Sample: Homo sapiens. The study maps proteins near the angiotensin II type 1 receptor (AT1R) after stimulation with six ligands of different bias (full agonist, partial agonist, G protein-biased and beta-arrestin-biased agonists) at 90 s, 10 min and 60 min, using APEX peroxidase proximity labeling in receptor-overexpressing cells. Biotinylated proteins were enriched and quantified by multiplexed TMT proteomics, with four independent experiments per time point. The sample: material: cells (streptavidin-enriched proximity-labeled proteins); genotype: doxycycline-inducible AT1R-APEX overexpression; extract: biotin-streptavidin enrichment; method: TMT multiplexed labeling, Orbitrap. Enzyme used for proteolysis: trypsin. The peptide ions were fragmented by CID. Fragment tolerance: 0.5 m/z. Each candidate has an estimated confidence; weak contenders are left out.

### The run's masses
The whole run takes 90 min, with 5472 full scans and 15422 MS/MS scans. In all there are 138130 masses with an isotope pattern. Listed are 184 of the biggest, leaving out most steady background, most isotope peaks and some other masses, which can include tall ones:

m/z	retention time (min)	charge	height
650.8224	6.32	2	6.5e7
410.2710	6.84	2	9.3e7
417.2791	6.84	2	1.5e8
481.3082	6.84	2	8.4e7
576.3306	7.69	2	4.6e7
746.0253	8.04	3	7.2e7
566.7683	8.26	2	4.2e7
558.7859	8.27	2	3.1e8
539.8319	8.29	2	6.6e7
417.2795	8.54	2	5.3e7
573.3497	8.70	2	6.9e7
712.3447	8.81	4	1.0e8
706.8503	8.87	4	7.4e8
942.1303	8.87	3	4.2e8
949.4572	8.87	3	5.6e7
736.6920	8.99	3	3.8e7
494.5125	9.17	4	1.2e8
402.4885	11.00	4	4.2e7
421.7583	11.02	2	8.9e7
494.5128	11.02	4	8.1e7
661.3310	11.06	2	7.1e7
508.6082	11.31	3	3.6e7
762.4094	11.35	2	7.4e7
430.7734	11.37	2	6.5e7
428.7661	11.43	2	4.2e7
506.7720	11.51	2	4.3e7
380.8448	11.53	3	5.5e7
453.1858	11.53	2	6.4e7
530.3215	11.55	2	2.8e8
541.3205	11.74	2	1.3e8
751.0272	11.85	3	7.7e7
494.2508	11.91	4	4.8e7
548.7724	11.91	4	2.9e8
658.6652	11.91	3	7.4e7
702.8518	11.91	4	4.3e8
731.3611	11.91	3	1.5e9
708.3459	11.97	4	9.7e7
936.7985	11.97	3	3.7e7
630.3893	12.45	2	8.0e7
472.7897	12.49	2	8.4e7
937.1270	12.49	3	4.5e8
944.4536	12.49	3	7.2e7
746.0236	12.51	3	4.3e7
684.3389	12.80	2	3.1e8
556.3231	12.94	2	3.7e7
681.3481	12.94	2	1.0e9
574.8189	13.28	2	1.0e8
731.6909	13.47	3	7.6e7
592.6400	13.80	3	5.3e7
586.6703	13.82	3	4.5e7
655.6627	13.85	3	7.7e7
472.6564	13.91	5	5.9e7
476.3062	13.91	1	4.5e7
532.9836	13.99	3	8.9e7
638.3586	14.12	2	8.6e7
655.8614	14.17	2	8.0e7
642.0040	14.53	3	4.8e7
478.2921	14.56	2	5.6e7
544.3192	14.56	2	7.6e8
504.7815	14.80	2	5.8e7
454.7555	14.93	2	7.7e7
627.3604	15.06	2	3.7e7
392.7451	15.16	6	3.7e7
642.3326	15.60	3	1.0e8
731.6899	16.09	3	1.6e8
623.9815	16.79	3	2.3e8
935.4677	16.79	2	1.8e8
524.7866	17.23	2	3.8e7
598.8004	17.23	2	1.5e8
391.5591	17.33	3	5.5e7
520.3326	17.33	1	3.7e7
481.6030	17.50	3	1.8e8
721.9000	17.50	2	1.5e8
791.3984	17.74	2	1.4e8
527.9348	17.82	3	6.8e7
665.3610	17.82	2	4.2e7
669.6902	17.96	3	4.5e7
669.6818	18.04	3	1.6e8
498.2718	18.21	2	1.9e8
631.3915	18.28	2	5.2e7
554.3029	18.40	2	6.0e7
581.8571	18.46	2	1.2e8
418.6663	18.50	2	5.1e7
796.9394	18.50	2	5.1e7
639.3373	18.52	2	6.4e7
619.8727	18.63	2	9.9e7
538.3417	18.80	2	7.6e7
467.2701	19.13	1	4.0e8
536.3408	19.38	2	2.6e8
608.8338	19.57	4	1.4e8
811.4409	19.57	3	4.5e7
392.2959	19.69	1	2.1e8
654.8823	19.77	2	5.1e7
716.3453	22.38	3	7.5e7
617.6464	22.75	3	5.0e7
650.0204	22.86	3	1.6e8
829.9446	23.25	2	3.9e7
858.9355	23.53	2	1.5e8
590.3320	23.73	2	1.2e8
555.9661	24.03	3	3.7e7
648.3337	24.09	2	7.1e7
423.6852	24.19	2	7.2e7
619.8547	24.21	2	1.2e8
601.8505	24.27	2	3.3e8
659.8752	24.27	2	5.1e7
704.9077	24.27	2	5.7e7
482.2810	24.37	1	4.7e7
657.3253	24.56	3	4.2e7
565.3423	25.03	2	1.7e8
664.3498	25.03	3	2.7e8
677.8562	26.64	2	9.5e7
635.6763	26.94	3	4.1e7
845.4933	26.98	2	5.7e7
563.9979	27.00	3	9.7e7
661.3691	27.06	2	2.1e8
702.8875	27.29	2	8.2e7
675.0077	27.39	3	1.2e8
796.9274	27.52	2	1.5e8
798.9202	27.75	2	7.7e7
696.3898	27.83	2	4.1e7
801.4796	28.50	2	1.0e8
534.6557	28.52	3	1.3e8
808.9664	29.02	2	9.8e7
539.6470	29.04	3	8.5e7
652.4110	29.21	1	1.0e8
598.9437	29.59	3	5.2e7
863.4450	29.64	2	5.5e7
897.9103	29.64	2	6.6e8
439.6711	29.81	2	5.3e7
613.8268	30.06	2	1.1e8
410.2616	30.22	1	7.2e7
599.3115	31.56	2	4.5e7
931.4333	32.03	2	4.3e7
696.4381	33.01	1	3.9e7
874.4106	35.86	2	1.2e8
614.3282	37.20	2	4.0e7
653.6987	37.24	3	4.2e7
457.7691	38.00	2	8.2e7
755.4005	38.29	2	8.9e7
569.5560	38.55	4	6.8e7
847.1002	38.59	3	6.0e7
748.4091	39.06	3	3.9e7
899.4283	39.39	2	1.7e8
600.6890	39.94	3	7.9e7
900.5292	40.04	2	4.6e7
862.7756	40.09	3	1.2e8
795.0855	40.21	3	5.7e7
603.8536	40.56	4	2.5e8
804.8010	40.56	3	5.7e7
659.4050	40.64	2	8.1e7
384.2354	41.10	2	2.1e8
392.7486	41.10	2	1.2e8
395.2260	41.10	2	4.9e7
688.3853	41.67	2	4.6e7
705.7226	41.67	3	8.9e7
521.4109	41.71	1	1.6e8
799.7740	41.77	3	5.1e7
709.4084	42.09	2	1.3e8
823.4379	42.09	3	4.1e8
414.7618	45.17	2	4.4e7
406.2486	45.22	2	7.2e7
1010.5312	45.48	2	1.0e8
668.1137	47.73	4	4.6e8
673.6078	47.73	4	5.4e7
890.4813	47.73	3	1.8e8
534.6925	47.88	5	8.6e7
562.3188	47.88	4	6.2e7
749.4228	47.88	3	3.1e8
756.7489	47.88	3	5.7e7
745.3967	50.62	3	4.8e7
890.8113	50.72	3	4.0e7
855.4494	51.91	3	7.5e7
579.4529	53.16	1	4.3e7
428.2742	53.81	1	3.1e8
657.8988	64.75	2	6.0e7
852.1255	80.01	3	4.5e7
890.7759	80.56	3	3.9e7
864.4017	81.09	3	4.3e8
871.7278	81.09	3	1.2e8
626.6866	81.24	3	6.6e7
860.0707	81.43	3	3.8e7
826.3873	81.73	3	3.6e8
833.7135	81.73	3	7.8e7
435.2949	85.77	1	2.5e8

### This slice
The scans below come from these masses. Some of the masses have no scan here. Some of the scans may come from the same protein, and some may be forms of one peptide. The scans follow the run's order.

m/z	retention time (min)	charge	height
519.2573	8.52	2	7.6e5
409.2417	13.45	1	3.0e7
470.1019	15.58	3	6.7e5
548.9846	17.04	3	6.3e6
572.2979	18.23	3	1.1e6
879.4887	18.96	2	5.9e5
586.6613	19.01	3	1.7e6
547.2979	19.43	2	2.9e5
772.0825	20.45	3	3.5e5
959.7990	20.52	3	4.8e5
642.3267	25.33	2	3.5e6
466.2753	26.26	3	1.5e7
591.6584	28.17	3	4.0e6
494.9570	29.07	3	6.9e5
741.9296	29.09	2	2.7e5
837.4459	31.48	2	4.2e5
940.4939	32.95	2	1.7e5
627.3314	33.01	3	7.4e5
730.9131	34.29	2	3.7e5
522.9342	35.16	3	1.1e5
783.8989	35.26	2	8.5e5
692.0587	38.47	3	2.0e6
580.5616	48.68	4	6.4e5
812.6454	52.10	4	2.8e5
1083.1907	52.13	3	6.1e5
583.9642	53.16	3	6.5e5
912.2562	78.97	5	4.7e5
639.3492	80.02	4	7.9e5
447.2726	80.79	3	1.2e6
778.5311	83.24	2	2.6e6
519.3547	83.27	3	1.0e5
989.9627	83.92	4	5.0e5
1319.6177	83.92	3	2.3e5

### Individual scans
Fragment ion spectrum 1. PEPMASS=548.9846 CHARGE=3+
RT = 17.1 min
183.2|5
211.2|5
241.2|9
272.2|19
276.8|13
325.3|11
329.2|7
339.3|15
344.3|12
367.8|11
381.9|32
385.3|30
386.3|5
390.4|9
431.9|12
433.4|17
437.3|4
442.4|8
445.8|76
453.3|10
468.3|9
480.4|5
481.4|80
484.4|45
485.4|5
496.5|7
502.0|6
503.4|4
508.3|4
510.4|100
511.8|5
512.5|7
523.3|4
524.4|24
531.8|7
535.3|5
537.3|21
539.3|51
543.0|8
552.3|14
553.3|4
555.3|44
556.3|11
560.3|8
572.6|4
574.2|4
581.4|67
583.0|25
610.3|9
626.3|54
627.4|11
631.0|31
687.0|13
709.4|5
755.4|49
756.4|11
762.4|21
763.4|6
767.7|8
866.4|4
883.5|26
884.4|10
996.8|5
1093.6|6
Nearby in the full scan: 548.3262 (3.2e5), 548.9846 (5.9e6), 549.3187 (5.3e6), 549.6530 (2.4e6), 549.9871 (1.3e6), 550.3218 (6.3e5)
Possible sequences:
1) (tmt)-NHAPLQEAAVIPR (very high)
From: Junction plakoglobin (JUP, P14923)
Fragment matches: 241.2 is b2^2+ | 272.2 is y2 | 276.8 is b3^2+ | 325.3 is b4^2+ | 344.3 is b1 | 381.9 is b5^2+ | 385.3 is y3 | 386.3 is y3 13C | 433.4 is y8-H2O^2+ | 442.4 is y8^2+ | 445.8 is b6^2+ | 453.3 is a2 | 481.4 is b2 | 484.4 is y4 | 485.4 is y4 13C | 510.4 is b7^2+ | 535.3 is b3-NH3 | 543.0 is precursor-H2O^3+ | 552.3 is b3 | 553.3 is b3 13C | 555.3 is y5 | 556.3 is y5 13C | 581.4 is b9^2+ | 583.0 is y11^2+ | 626.3 is y6 | 627.4 is y6 13C | 631.0 is b10^2+ | 755.4 is y7 | 756.4 is y7 13C | 762.4 is b5 | 763.4 is b5 13C | 883.5 is y8 | 884.4 is y8 13C | 1093.6 is y10

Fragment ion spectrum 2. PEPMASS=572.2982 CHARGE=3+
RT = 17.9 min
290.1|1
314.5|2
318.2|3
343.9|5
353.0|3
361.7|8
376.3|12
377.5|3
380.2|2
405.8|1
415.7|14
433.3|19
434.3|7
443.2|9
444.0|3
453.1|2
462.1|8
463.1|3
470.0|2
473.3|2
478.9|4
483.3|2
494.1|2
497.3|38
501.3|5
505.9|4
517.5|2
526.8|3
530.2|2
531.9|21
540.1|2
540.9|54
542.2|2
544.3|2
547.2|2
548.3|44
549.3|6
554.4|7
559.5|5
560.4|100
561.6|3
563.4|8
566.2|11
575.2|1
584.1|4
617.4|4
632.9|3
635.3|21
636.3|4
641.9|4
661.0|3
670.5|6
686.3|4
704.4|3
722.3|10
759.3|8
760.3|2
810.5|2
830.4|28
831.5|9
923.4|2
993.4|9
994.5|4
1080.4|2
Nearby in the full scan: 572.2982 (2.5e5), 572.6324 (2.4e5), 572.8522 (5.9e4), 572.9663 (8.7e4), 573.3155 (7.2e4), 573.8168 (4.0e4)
Possible sequences:
1) (tmt)-VDSPMAYSSN(deam)GK(tmt) (very high)
From: Occludin (OCLN, Q16625)
Fragment matches: 318.2 is y4^2+ | 361.7 is y5^2+ | 376.3 is y1 | 377.5 is y1 13C | 415.7 is b6^2+ | 433.3 is y2 | 434.3 is y2 13C | 443.2 is y6^2+ | 478.9 is y7^2+ | 497.3 is b7^2+ | 530.2 is y3-H2O | 531.9 is b8-H2O^2+ | 540.9 is b8^2+ | 548.3 is y3 | 549.3 is y3 13C | 566.2 is precursor-H2O^3+ | 617.4 is y4-H2O | 635.3 is y4 | 641.9 is b10^2+ | 704.4 is y5-H2O | 722.3 is y5 | 759.3 is b5 | 760.3 is b5 13C | 830.4 is b6 | 831.5 is b6 13C | 993.4 is b7 | 994.5 is b7 13C | 1080.4 is b8

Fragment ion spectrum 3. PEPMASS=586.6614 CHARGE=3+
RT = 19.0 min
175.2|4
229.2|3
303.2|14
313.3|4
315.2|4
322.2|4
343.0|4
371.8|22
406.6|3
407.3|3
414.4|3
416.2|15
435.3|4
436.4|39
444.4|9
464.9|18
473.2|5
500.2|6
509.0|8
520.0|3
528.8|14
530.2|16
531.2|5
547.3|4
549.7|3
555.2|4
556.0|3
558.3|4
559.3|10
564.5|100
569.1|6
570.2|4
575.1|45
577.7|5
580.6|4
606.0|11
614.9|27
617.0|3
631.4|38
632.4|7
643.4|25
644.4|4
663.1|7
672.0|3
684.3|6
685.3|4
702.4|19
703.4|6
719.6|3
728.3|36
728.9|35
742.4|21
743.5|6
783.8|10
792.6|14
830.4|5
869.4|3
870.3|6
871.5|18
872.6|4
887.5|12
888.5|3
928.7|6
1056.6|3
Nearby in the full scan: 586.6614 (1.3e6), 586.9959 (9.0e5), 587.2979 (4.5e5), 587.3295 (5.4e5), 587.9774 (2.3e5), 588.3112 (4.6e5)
Possible sequences:
1) (tmt)-LATQVEGQATNLQR (very high)
From: Junction plakoglobin (JUP, P14923)
Fragment matches: 175.2 is y1 | 303.2 is y2 | 315.2 is a1 | 371.8 is b5^2+ | 414.4 is b2 | 416.2 is y3 or y7^2+ | 436.4 is b6^2+ | 444.4 is y8^2+ | 464.9 is b7^2+ | 509.0 is y9^2+ | 528.8 is b8^2+ | 530.2 is y4 | 531.2 is y4 13C | 558.3 is y10^2+ | 564.5 is b9^2+ | 606.0 is b10-H2O^2+ | 614.9 is b10^2+ | 631.4 is y5 | 632.4 is y5 13C | 643.4 is b4 | 644.4 is b4 13C | 672.0 is b11^2+ | 684.3 is y6-H2O | 702.4 is y6 | 703.4 is y6 13C | 728.3 is b12^2+ | 742.4 is b5 | 743.5 is b5 13C | 792.6 is b13^2+ | 830.4 is y7 | 871.5 is b6 | 872.6 is b6 13C | 887.5 is y8 | 888.5 is y8 13C | 1056.6 is b8

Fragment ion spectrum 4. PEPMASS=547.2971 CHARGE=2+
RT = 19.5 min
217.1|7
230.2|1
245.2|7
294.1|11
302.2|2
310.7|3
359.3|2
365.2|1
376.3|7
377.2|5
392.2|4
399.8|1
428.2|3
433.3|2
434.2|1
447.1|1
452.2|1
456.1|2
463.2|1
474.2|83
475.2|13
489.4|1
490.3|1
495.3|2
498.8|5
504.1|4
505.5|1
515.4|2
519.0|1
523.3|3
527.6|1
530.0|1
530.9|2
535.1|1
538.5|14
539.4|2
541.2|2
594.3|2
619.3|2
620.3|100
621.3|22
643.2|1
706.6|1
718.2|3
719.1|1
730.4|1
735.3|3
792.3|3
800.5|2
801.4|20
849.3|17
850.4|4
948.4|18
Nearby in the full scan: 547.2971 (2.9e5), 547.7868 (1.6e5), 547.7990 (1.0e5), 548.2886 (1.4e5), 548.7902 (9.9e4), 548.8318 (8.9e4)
Possible sequences: no peptide assigned

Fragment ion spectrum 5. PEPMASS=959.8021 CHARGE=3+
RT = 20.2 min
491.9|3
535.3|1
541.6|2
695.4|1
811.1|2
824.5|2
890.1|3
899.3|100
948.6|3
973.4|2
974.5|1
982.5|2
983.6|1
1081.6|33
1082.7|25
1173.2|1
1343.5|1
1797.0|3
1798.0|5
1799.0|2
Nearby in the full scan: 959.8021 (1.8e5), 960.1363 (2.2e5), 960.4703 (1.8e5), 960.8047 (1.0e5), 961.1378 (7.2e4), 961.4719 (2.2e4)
Possible sequences:
1) (tmt)-TTTYTQGVPPSQGDLEYQM(ox)STTAR (low)
From: Junction plakoglobin (JUP, P14923), if the peptide is right
Fragment matches: 491.9 is b7^2+ | 535.3 is y5 | 890.1 is y16-H2O^2+ | 899.3 is y16^2+ | 948.6 is y17^2+ | 973.4 is y8 | 974.5 is y8 13C | 982.5 is b7 | 983.6 is b7 13C | 1081.6 is b8 | 1082.7 is b8 13C | 1797.0 is y16

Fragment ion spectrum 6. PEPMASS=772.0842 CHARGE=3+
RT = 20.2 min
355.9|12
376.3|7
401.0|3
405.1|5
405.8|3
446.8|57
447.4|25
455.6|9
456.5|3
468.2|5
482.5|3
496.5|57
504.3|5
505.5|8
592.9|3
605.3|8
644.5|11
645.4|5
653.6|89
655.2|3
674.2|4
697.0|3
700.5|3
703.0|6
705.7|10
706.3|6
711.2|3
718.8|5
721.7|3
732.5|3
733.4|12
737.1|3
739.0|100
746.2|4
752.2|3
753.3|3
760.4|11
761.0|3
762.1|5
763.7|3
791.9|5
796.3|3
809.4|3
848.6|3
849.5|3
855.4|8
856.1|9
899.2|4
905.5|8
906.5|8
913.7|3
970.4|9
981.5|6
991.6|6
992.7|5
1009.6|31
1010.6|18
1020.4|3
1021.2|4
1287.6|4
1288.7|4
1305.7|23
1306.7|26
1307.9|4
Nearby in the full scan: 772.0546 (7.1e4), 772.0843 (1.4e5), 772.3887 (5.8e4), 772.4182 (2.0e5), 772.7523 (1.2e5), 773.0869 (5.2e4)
Possible sequences:
1) (tmt)-THIEVTVPTSN(deam)GDQTQK(tmt) (high)
From: Protein 4.1 (EPB41, P11171)
Fragment matches: 355.9 is b4^2+ | 376.3 is y1 | 446.8 is b6-H2O^2+ | 455.6 is b6^2+ | 468.2 is b2 | 496.5 is b7-H2O^2+ | 504.3 is y2 | 505.5 is b7^2+ | 644.5 is y10-H2O^2+ | 653.6 is y10^2+ | 703.0 is y11^2+ | 705.7 is b11^2+ | 733.4 is y4 | 809.4 is b5 | 848.6 is y5 | 855.4 is b14^2+ | 905.5 is y6 | 970.4 is b16^2+ | 991.6 is b7-H2O | 1009.6 is b7 | 1010.6 is b7 13C | 1288.7 is y10-NH3 | 1305.7 is y10

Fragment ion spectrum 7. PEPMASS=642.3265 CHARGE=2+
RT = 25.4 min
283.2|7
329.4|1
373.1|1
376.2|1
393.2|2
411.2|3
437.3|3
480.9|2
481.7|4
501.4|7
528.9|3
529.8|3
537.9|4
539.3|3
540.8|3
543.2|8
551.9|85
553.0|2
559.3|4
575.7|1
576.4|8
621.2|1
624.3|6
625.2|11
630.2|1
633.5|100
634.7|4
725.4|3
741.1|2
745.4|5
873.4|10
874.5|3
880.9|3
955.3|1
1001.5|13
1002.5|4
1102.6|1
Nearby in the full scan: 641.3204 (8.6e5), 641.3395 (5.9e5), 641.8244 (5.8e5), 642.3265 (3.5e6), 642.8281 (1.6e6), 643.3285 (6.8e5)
Possible sequences:
1) (tmt)-VTEWQQTY (very high)
From: Junction plakoglobin (JUP, P14923)
Fragment matches: 283.2 is y2 | 393.2 is y3-H2O | 411.2 is y3 | 539.3 is y4 | 559.3 is b3 | 633.5 is precursor-H2O^2+ | 725.4 is y5 | 745.4 is b4 | 873.4 is b5 | 874.5 is b5 13C | 1001.5 is b6 | 1002.5 is b6 13C | 1102.6 is b7

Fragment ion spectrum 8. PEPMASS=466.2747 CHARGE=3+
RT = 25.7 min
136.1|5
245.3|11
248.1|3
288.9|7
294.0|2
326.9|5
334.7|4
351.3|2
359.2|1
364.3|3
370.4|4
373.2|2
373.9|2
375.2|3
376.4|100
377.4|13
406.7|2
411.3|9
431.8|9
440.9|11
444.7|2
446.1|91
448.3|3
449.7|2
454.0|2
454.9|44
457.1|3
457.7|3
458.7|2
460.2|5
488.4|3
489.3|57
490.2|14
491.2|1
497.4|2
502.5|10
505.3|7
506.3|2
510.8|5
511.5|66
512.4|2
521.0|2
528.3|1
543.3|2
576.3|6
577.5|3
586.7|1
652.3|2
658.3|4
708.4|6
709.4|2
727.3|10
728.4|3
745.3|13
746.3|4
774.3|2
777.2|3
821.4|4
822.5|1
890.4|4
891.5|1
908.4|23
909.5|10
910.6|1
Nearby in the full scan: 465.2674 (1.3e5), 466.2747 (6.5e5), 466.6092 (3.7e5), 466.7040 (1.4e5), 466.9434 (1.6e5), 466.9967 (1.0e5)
Possible sequences: unidentified

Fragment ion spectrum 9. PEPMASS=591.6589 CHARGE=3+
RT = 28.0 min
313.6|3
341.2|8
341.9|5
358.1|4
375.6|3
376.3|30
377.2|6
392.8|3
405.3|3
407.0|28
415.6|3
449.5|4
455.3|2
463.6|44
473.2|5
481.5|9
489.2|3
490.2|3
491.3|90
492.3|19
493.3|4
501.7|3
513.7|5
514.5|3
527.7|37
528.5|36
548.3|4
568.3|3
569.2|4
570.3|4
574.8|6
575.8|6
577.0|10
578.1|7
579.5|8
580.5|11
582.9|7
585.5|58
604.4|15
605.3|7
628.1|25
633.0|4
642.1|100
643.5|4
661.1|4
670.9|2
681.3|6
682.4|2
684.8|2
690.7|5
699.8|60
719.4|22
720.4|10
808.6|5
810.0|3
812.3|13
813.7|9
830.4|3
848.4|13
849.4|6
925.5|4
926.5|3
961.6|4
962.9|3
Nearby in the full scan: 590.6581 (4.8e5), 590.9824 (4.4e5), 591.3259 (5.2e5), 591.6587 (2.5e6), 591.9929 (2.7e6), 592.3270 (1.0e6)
Possible sequences:
1) (tmt)-HSNLMLEDLDK(tmt) (very high)
From: Protein 4.1 (EPB41, P11171)
Fragment matches: 376.3 is y1 | 377.2 is y1 13C | 407.0 is b5^2+ | 463.6 is b6^2+ | 481.5 is y6^2+ | 491.3 is y2 | 492.3 is y2 13C | 527.7 is b7^2+ | 568.3 is b3 | 585.5 is b8^2+ | 604.4 is y3 | 605.3 is y3 13C | 642.1 is b9^2+ | 681.3 is b4 | 682.4 is b4 13C | 699.8 is b10^2+ | 719.4 is y4 | 720.4 is y4 13C | 812.3 is b5 | 848.4 is y5 | 849.4 is y5 13C | 925.5 is b6 | 961.6 is y6

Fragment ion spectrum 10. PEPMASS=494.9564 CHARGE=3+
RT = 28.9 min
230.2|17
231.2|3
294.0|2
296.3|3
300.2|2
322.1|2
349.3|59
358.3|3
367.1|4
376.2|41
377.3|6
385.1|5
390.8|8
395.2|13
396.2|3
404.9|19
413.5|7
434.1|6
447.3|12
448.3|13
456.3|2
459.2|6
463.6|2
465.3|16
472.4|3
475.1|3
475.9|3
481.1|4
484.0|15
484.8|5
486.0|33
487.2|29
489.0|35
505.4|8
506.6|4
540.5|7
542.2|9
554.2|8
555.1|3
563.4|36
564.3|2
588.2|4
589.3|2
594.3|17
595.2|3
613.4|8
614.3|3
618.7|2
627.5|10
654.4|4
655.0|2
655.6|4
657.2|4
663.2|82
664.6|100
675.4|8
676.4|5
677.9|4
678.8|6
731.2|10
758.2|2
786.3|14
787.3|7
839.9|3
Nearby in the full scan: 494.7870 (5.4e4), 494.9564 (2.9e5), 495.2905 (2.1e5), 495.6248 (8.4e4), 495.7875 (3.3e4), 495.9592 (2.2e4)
Possible sequences:
1) (tmt)-QEGLESVLK(tmt) with a sodium ion in place of a proton (+21.982 Da) (unlocalised) (high)
From: Junction plakoglobin (JUP, P14923)
Fragment matches: 376.2 is y1 | 377.3 is y1 13C | 404.9 is b5^2+ or y5-H2O^2+ | 448.3 is b6^2+ | 459.2 is a2 | 563.4 is y8^2+ | 588.2 is y3 | 657.2 is b4 | 675.4 is y4

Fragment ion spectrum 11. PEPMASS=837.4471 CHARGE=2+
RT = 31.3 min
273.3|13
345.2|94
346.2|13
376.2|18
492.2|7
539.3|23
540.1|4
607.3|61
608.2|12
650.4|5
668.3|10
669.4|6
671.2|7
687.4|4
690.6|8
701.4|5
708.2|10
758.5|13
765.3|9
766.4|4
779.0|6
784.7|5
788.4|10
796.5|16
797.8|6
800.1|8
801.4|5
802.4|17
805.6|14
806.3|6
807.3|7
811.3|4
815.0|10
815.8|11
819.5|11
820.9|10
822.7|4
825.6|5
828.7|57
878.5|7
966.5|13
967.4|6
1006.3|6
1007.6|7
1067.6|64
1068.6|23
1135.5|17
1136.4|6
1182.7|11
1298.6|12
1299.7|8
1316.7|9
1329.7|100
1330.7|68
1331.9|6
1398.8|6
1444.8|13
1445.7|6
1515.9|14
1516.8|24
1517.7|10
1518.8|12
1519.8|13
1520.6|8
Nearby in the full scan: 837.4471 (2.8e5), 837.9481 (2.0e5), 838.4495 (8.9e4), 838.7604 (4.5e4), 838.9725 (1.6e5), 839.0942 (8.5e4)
Possible sequences:
1) (tmt)-N(deam)FDTGLQEYK(tmt) (very high)
From: Occludin (OCLN, Q16625)
Fragment matches: 345.2 is b1 | 376.2 is y1 | 492.2 is b2 | 539.3 is y2 | 540.1 is y2 13C | 607.3 is b3 | 608.2 is b3 13C | 650.4 is y3-H2O | 668.3 is y3 | 669.4 is y3 13C | 708.2 is b4 | 765.3 is b5 | 766.4 is b5 13C | 796.5 is y4 | 828.7 is precursor-H2O^2+ | 878.5 is b6 | 966.5 is y6 | 967.4 is y6 13C | 1067.6 is y7 | 1068.6 is y7 13C | 1135.5 is b8 | 1136.4 is b8 13C | 1182.7 is y8 | 1298.6 is b9 | 1299.7 is b9 13C | 1329.7 is y9 | 1330.7 is y9 13C

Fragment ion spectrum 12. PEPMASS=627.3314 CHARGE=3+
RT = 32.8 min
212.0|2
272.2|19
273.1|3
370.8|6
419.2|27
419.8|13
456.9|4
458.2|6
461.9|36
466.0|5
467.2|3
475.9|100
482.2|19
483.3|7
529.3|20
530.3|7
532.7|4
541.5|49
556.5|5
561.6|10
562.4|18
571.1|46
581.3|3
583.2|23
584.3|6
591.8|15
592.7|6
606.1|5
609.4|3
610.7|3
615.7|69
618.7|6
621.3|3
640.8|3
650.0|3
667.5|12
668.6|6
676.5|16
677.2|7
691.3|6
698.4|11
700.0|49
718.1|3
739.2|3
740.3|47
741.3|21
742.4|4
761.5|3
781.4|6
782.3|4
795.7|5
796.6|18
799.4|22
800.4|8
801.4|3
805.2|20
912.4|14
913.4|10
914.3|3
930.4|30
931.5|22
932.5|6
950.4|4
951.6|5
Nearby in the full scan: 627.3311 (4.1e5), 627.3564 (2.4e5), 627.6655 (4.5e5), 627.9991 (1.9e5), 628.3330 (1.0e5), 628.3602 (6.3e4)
Possible sequences:
1) (tmt)-SPDPNPIMTDTPIPR (very high)
From: Neogenin (NEO1, Q92859)
Fragment matches: 272.2 is y2 | 419.2 is b6^2+ | 475.9 is b7^2+ | 482.2 is y4 | 483.3 is y4 13C | 529.3 is b3 | 530.3 is b3 13C | 541.5 is b8^2+ | 571.1 is y10^2+ | 583.2 is y5 | 584.3 is y5 13C | 591.8 is b9^2+ | 667.5 is y12-H2O^2+ | 676.5 is y12^2+ | 698.4 is y6 | 700.0 is b11^2+ | 740.3 is b5 | 741.3 is b5 13C | 799.4 is y7 | 800.4 is y7 13C | 805.2 is b13^2+ | 912.4 is y8-H2O | 913.4 is y8-H2O 13C | 930.4 is y8 | 931.5 is y8 13C

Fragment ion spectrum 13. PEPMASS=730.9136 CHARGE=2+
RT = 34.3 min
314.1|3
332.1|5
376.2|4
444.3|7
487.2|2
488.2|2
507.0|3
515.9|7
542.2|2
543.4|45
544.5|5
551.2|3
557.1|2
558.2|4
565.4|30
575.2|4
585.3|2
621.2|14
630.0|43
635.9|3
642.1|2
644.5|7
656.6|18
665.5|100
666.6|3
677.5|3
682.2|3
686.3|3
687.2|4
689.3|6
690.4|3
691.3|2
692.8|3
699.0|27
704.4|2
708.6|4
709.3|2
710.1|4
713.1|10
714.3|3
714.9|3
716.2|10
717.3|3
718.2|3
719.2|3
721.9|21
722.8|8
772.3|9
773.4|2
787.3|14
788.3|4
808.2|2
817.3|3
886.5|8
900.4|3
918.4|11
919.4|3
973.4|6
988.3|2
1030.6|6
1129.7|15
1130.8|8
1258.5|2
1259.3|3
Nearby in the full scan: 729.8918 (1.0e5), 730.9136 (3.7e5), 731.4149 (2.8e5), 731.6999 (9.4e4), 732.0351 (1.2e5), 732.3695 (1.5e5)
Possible sequences:
1) (tmt)-TLVTQNSGVEAL (very high)
From: Junction plakoglobin (JUP, P14923)
Fragment matches: 314.1 is y3-H2O | 332.1 is y3 | 444.3 is b2 | 488.2 is y5 | 543.4 is b3 | 544.5 is b3 13C | 575.2 is y6 | 644.5 is b4 | 689.3 is y7 | 690.4 is y7 13C | 721.9 is precursor-H2O^2+ | 772.3 is b5 | 773.4 is b5 13C | 817.3 is y8 | 886.5 is b6 | 900.4 is y9-H2O | 918.4 is y9 | 919.4 is y9 13C | 973.4 is b7 | 1030.6 is b8 | 1129.7 is b9 | 1130.8 is b9 13C | 1258.5 is b10

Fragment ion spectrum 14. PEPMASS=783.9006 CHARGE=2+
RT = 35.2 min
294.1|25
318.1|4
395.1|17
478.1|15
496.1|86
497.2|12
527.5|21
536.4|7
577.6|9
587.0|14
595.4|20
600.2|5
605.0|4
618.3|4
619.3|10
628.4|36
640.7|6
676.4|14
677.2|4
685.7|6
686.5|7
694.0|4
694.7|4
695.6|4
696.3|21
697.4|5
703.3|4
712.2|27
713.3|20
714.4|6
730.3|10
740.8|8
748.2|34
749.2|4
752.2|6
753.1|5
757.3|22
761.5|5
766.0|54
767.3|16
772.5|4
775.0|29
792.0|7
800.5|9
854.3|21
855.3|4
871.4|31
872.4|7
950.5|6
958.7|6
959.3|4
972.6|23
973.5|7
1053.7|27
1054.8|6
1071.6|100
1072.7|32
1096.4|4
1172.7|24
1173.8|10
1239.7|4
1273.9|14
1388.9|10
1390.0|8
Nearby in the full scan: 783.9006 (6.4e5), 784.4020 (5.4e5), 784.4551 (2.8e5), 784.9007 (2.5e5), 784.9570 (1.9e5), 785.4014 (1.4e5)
Possible sequences:
1) (tmt)-IQELSATVTTDC(cam) (very high)
From: Thyroid receptor-interacting protein 6 (TRIP6, Q15654)
Fragment matches: 294.1 is y2 | 395.1 is y3 | 478.1 is y4-H2O | 496.1 is y4 | 497.2 is y4 13C | 595.4 is y5 | 696.3 is y6 | 697.4 is y6 13C | 767.3 is y7 | 772.5 is a5 | 775.0 is precursor-H2O^2+ | 800.5 is b5 | 854.3 is y8 | 855.3 is y8 13C | 871.4 is b6 | 872.4 is b6 13C | 972.6 is b7 | 973.5 is b7 13C | 1053.7 is b8-H2O | 1054.8 is b8-H2O 13C | 1071.6 is b8 | 1072.7 is b8 13C | 1096.4 is y10 | 1172.7 is b9 | 1173.8 is b9 13C | 1388.9 is b11 | 1390.0 is b11 13C

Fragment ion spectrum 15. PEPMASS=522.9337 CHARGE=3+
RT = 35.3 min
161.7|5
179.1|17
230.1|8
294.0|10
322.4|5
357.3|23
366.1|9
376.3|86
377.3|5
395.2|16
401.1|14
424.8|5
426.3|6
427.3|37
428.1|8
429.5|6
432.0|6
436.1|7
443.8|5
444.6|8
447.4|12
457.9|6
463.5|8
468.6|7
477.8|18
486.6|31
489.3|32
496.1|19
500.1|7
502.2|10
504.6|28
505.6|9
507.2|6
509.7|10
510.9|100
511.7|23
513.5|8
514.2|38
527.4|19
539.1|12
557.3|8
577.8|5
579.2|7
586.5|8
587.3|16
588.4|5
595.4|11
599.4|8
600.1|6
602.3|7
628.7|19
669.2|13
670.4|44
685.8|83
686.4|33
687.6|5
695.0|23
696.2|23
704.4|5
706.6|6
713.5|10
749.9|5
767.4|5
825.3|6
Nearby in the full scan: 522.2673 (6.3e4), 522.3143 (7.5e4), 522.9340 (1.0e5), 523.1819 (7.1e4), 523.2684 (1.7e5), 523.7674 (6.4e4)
The same neutral mass as scan 14, in a different charge state and at about the same time. Shared peaks include scan 14's y2, y3, y4, y5 and y7.
Possible sequences:
1) (tmt)-IQELSATVTTDC(cam) (high)
From: Thyroid receptor-interacting protein 6 (TRIP6, Q15654)
Fragment matches: 179.1 is y1 | 294.0 is y2 | 395.2 is y3 | 427.3 is b6-H2O^2+ | 477.8 is b7-H2O^2+ | 486.6 is b7^2+ | 496.1 is y4 | 527.4 is b8-H2O^2+ | 587.3 is b9^2+ | 595.4 is y5 | 695.0 is b11^2+ | 713.5 is b4 | 767.4 is y7

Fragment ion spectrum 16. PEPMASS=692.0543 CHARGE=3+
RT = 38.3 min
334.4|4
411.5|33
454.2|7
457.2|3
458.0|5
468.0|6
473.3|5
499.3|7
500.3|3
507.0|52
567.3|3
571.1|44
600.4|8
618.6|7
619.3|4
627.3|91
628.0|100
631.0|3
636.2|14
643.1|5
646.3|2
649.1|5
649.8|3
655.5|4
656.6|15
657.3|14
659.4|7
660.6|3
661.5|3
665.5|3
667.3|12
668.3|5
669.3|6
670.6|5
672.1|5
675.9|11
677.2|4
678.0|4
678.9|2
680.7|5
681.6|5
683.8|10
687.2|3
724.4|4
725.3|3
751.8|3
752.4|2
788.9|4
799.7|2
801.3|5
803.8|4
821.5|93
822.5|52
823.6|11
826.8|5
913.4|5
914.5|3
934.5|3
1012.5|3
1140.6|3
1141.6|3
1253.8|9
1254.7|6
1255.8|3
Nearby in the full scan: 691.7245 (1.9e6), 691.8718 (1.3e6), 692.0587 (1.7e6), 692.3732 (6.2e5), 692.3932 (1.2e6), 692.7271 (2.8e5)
Possible sequences:
1) (tmt)-VETQPEVQLPGPAPNLR (very high)
From: Neogenin (NEO1, Q92859)
Fragment matches: 411.5 is y8^2+ | 499.3 is y4 | 500.3 is y4 13C | 507.0 is b7^2+ | 571.1 is b8^2+ | 627.3 is b9^2+ | 667.3 is y6 | 668.3 is y6 13C | 675.9 is b10^2+ | 724.4 is y7 | 725.3 is y7 13C | 821.5 is y8 | 822.5 is y8 13C | 913.4 is b6 | 914.5 is b6 13C | 934.5 is y9 | 1012.5 is b7 | 1140.6 is b8 | 1253.8 is b9 | 1254.7 is b9 13C

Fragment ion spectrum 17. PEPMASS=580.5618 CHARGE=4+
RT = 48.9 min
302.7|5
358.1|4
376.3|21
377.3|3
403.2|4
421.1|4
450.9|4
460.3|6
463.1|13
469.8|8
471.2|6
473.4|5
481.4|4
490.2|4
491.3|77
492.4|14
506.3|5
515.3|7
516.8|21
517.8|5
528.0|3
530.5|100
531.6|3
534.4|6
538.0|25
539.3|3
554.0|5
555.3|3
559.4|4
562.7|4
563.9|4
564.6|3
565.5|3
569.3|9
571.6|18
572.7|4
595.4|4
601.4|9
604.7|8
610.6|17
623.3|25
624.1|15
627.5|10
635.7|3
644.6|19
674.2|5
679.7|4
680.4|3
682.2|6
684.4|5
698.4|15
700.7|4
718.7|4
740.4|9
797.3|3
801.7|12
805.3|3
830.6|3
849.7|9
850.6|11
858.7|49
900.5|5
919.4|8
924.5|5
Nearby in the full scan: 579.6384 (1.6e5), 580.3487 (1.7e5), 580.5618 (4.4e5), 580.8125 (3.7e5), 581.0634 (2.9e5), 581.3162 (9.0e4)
Possible sequences:
1) (tmt)-EVTDMNLNVINEGGIDK(tmt) (very high)
From: Protein Niban 2 (NIBAN2, Q96TA1)
Fragment matches: 376.3 is y1 | 377.3 is y1 13C | 491.3 is y2 | 492.4 is y2 13C | 538.0 is y8^2+ | 559.4 is b3 | 623.3 is b9^2+ | 644.6 is y10^2+ | 674.2 is b4 | 801.7 is b12^2+ | 805.3 is b5 | 849.7 is b14-H2O^2+ | 858.7 is b14^2+ | 919.4 is b6

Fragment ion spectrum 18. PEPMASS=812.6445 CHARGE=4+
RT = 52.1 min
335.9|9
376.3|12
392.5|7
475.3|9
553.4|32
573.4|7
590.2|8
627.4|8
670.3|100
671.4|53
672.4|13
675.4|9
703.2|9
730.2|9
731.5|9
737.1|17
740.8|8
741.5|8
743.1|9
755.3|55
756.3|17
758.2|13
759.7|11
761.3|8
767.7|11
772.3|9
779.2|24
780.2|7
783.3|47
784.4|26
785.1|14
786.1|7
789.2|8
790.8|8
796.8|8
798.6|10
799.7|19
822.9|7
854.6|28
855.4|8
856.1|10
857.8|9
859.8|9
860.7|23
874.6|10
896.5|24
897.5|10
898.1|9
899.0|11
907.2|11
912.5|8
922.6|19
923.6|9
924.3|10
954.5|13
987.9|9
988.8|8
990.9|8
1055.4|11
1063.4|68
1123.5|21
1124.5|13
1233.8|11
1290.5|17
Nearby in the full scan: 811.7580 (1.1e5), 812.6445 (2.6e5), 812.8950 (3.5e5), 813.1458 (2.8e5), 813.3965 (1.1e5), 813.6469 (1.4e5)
Possible sequences:
1) (tmt)-C(cam)YDSPPSSPEMNNSSINNQLLPVDAIR (high)
From: Protein PALS2 (PALS2, Q9NZW5)
Fragment matches: 335.9 is y6^2+ | 392.5 is y7^2+ | 573.4 is y5 | 670.3 is y6 | 671.4 is y6 13C | 740.8 is b11^2+ | 755.3 is b4 | 756.3 is b4 13C | 783.3 is y7 | 784.4 is y7 13C | 896.5 is y8 | 897.5 is y8 13C | 1055.4 is b17^2+ | 1063.4 is y19^2+ | 1123.5 is b8 | 1124.5 is b8 13C | 1290.5 is y24^2+

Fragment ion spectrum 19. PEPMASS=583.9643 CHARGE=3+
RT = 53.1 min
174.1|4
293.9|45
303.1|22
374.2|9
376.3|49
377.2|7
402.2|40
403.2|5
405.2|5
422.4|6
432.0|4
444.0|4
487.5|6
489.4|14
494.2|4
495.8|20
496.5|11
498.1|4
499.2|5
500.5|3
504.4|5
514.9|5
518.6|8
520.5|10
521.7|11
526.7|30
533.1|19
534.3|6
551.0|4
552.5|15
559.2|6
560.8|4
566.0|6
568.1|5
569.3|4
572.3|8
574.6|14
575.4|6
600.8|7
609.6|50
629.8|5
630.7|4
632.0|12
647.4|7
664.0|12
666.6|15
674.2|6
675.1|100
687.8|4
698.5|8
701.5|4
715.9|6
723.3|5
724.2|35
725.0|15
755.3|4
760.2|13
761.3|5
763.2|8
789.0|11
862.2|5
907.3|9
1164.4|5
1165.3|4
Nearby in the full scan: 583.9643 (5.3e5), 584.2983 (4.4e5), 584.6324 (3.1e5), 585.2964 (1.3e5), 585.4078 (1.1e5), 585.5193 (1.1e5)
Possible sequences:
1) (ac)-MEVMNLM(ox)EQPIK(tmt) (very high)
From: Junction plakoglobin (JUP, P14923)
Fragment matches: 174.1 is b1 | 293.9 is y3^2+ | 303.1 is b2 | 374.2 is a3 | 376.3 is y1 | 377.2 is y1 13C | 402.2 is b3 | 403.2 is b3 13C | 422.4 is y5^2+ | 489.4 is y2 | 495.8 is y6^2+ | 518.6 is b8^2+ | 533.1 is b4 | 534.3 is b4 13C | 552.5 is y7^2+ | 609.6 is y8^2+ | 647.4 is b5 | 675.1 is y9^2+ | 687.8 is b11^2+ | 724.2 is y10^2+ | 760.2 is b6 | 761.3 is b6 13C | 789.0 is y11^2+ | 907.3 is b7 | 1164.4 is b9 | 1165.3 is b9 13C

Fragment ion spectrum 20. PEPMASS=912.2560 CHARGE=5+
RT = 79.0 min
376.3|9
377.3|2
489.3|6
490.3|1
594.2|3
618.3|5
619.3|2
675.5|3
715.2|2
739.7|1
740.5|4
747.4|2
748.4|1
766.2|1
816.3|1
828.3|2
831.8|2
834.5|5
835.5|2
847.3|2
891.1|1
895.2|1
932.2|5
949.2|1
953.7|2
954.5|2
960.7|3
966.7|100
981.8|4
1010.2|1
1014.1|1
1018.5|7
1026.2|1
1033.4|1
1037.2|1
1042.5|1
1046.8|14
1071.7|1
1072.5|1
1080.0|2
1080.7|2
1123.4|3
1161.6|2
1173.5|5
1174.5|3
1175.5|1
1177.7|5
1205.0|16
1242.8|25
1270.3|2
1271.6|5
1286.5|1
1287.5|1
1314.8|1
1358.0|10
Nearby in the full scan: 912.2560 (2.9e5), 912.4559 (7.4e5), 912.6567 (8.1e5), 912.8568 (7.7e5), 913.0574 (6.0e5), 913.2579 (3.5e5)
Possible sequences:
1) (tmt)-RFEIINAIYEPTEEEC(cam)EWK(tmt)PDEEDEISEELK(tmt) (high)
From: Nucleosome assembly protein 1-like 1 (NAP1L1, P55209)
Fragment matches: 376.3 is y1 | 377.3 is y1 13C | 489.3 is y2 | 490.3 is y2 13C | 618.3 is y3 | 619.3 is y3 13C | 675.5 is b9^2+ | 747.4 is y4 | 748.4 is y4 13C | 834.5 is y5 | 835.5 is y5 13C | 1173.5 is y8-H2O | 1174.5 is y8-H2O 13C

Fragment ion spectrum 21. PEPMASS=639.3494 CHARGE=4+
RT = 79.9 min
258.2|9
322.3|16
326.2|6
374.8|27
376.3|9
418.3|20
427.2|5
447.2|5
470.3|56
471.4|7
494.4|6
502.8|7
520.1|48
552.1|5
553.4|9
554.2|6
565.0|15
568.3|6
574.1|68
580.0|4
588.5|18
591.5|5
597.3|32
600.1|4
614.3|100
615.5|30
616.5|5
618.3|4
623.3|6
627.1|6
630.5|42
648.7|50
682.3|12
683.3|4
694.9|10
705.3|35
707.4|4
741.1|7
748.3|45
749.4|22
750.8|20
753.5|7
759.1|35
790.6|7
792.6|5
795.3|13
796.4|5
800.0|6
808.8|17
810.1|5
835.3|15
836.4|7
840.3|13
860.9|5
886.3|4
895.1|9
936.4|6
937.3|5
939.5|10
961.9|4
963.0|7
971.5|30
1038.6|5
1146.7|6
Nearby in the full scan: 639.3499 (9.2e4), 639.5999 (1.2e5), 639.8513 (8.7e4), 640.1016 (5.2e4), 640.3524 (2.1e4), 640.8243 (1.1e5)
Possible sequences:
1) (tmt)-STPVPEVVQELPLTSPVDDFR (very high)
From: Occludin (OCLN, Q16625)
Fragment matches: 258.2 is b3^2+ | 322.3 is y2 | 326.2 is y5^2+ | 374.8 is y6^2+ | 418.3 is b2 or y7^2+ | 552.1 is y4 | 565.0 is y10-H2O^2+ | 574.1 is y10^2+ | 614.3 is b4 | 615.5 is b4 13C | 630.5 is y11^2+ | 648.7 is b10^2+ | 694.9 is y12^2+ | 705.3 is b11^2+ | 748.3 is y6 | 749.4 is y6 13C | 753.5 is b12^2+ | 759.1 is y13^2+ | 808.8 is y14^2+ | 810.1 is b13^2+ | 835.3 is y7 | 836.4 is y7 13C | 840.3 is b6 | 895.1 is b15-H2O^2+ | 936.4 is y8 | 939.5 is b7 | 971.5 is y17^2+ | 1038.6 is b8 | 1146.7 is y10

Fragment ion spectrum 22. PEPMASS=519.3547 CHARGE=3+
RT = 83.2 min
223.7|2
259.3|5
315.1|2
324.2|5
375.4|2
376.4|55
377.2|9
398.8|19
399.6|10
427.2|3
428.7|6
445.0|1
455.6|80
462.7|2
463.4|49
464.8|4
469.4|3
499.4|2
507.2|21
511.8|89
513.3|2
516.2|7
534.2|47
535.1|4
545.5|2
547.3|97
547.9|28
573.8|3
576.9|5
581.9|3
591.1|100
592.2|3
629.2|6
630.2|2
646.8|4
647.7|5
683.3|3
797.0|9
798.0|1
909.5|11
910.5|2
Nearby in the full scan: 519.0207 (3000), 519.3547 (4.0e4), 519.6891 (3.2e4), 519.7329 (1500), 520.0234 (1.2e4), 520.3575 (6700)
Possible sequences:
1) (tmt)-IVLGAILLASK(tmt) (very high)
From: Cyclin-Y-like protein 1 (CCNYL1, Q8N7R7) (or a close relative)
Fragment matches: 324.2 is y4^2+ | 376.4 is y1 | 377.2 is y1 13C | 398.8 is b6^2+ | 455.6 is b7^2+ | 463.4 is y2 | 511.8 is b8^2+ | 534.2 is y3 | 535.1 is y3 13C | 547.3 is b9^2+ | 591.1 is b10^2+ | 909.5 is b7 | 910.5 is b7 13C

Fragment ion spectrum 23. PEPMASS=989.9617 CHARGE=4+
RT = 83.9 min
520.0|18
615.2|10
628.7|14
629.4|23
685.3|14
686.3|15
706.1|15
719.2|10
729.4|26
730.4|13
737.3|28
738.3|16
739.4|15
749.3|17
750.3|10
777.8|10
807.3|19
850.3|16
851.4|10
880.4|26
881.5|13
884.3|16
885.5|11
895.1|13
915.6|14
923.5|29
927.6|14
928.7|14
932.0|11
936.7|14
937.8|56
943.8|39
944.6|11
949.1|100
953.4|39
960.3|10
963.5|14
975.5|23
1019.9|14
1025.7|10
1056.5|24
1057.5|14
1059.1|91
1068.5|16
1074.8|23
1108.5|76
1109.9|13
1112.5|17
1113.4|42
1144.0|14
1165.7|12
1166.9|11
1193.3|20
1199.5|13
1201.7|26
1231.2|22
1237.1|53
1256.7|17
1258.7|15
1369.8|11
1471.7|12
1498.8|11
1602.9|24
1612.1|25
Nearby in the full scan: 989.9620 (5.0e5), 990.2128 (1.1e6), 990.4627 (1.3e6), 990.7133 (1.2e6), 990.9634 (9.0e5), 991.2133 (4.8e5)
Possible sequences:
1) (tmt)-SLGQNPTEAELQDM(ox)INEVDADGNGTIDFPEFLTM (high)
From: Calmodulin-1 (CALM1, P0DP23)
Fragment matches: 615.2 is b4 | 719.2 is y6-H2O | 729.4 is b5 | 730.4 is b5 13C | 737.3 is y6 | 738.3 is y6 13C | 884.3 is y7 | 885.5 is y7 13C | 927.6 is b7 | 1056.5 is b8 | 1057.5 is b8 13C | 1108.5 is b18^2+ | 1112.5 is y9 | 1165.7 is b19^2+ | 1256.7 is b10 | 1258.7 is b21^2+ | 1369.8 is b11

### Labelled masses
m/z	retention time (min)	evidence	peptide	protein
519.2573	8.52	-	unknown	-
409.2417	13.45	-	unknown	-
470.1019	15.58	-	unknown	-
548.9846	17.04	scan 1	(tmt)-NHAPLQEAAVIPR	JUP
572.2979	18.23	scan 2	(tmt)-VDSPMAYSSN(deam)GK(tmt)	OCLN
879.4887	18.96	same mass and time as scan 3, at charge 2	(tmt)-LATQVEGQATNLQR	JUP
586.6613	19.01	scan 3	(tmt)-LATQVEGQATNLQR	JUP
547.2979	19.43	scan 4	unknown	-
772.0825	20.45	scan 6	(tmt)-THIEVTVPTSN(deam)GDQTQK(tmt)	EPB41
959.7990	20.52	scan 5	(tmt)-TTTYTQGVPPSQGDLEYQM(ox)STTAR (uncertain)	JUP, if the peptide is right
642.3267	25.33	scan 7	(tmt)-VTEWQQTY	JUP
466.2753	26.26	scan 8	unknown	-
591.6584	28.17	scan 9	(tmt)-HSNLMLEDLDK(tmt)	EPB41
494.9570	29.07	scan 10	(tmt)-QEGLESVLK(tmt) with a sodium ion in place of a proton (+21.982 Da); the site is not settled	JUP
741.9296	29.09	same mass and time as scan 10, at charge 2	(tmt)-QEGLESVLK(tmt) plus a sodium ion in place of a proton (+21.982 Da), site not determined	JUP
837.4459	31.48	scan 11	(tmt)-N(deam)FDTGLQEYK(tmt)	OCLN
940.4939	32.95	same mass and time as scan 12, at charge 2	(tmt)-SPDPNPIMTDTPIPR	NEO1
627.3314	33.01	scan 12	(tmt)-SPDPNPIMTDTPIPR	NEO1
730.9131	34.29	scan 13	(tmt)-TLVTQNSGVEAL	JUP
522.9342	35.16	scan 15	(tmt)-IQELSATVTTDC(cam)	TRIP6
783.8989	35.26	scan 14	(tmt)-IQELSATVTTDC(cam)	TRIP6
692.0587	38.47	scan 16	(tmt)-VETQPEVQLPGPAPNLR	NEO1
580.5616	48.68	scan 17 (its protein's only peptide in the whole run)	(tmt)-EVTDMNLNVINEGGIDK(tmt)	NIBAN2 (rests on one peptide)
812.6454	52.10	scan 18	(tmt)-C(cam)YDSPPSSPEMNNSSINNQLLPVDAIR	PALS2
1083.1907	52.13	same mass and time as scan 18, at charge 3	(tmt)-C(cam)YDSPPSSPEMNNSSINNQLLPVDAIR	PALS2
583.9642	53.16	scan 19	(ac)-MEVMNLM(ox)EQPIK(tmt)	JUP
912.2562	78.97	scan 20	(tmt)-RFEIINAIYEPTEEEC(cam)EWK(tmt)PDEEDEISEELK(tmt)	NAP1L1
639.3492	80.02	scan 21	(tmt)-STPVPEVVQELPLTSPVDDFR	OCLN
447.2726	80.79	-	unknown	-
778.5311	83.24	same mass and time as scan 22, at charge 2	(tmt)-IVLGAILLASK(tmt)	CCNYL1 (or a close relative)
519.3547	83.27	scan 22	(tmt)-IVLGAILLASK(tmt)	CCNYL1 (or a close relative)
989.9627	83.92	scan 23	(tmt)-SLGQNPTEAELQDM(ox)INEVDADGNGTIDFPEFLTM	CALM1
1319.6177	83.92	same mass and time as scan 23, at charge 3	(tmt)-SLGQNPTEAELQDM(ox)INEVDADGNGTIDFPEFLTM	CALM1

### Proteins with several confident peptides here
- Scans 1, 3, 7, 10, 13 and 19: 6 peptides of Junction plakoglobin (JUP, P14923). These scans cover residues 1-20, 102-115, 386-394, 427-438 and 514-526 of its 745 residues. Scan 5 may belong here too.
- Scans 2, 11 and 21: 3 peptides of Occludin (OCLN, Q16625). These scans cover residues 319-330, 344-364 and 435-444 of its 522 residues.
- Scans 6 and 9: 2 peptides of Protein 4.1 (EPB41, P11171). These scans cover residues 619-635 and 663-673 of its 864 residues.
- Scans 12 and 16: 2 peptides of Neogenin (NEO1, Q92859). These scans cover residues 530-546 and 1178-1192 of its 1461 residues.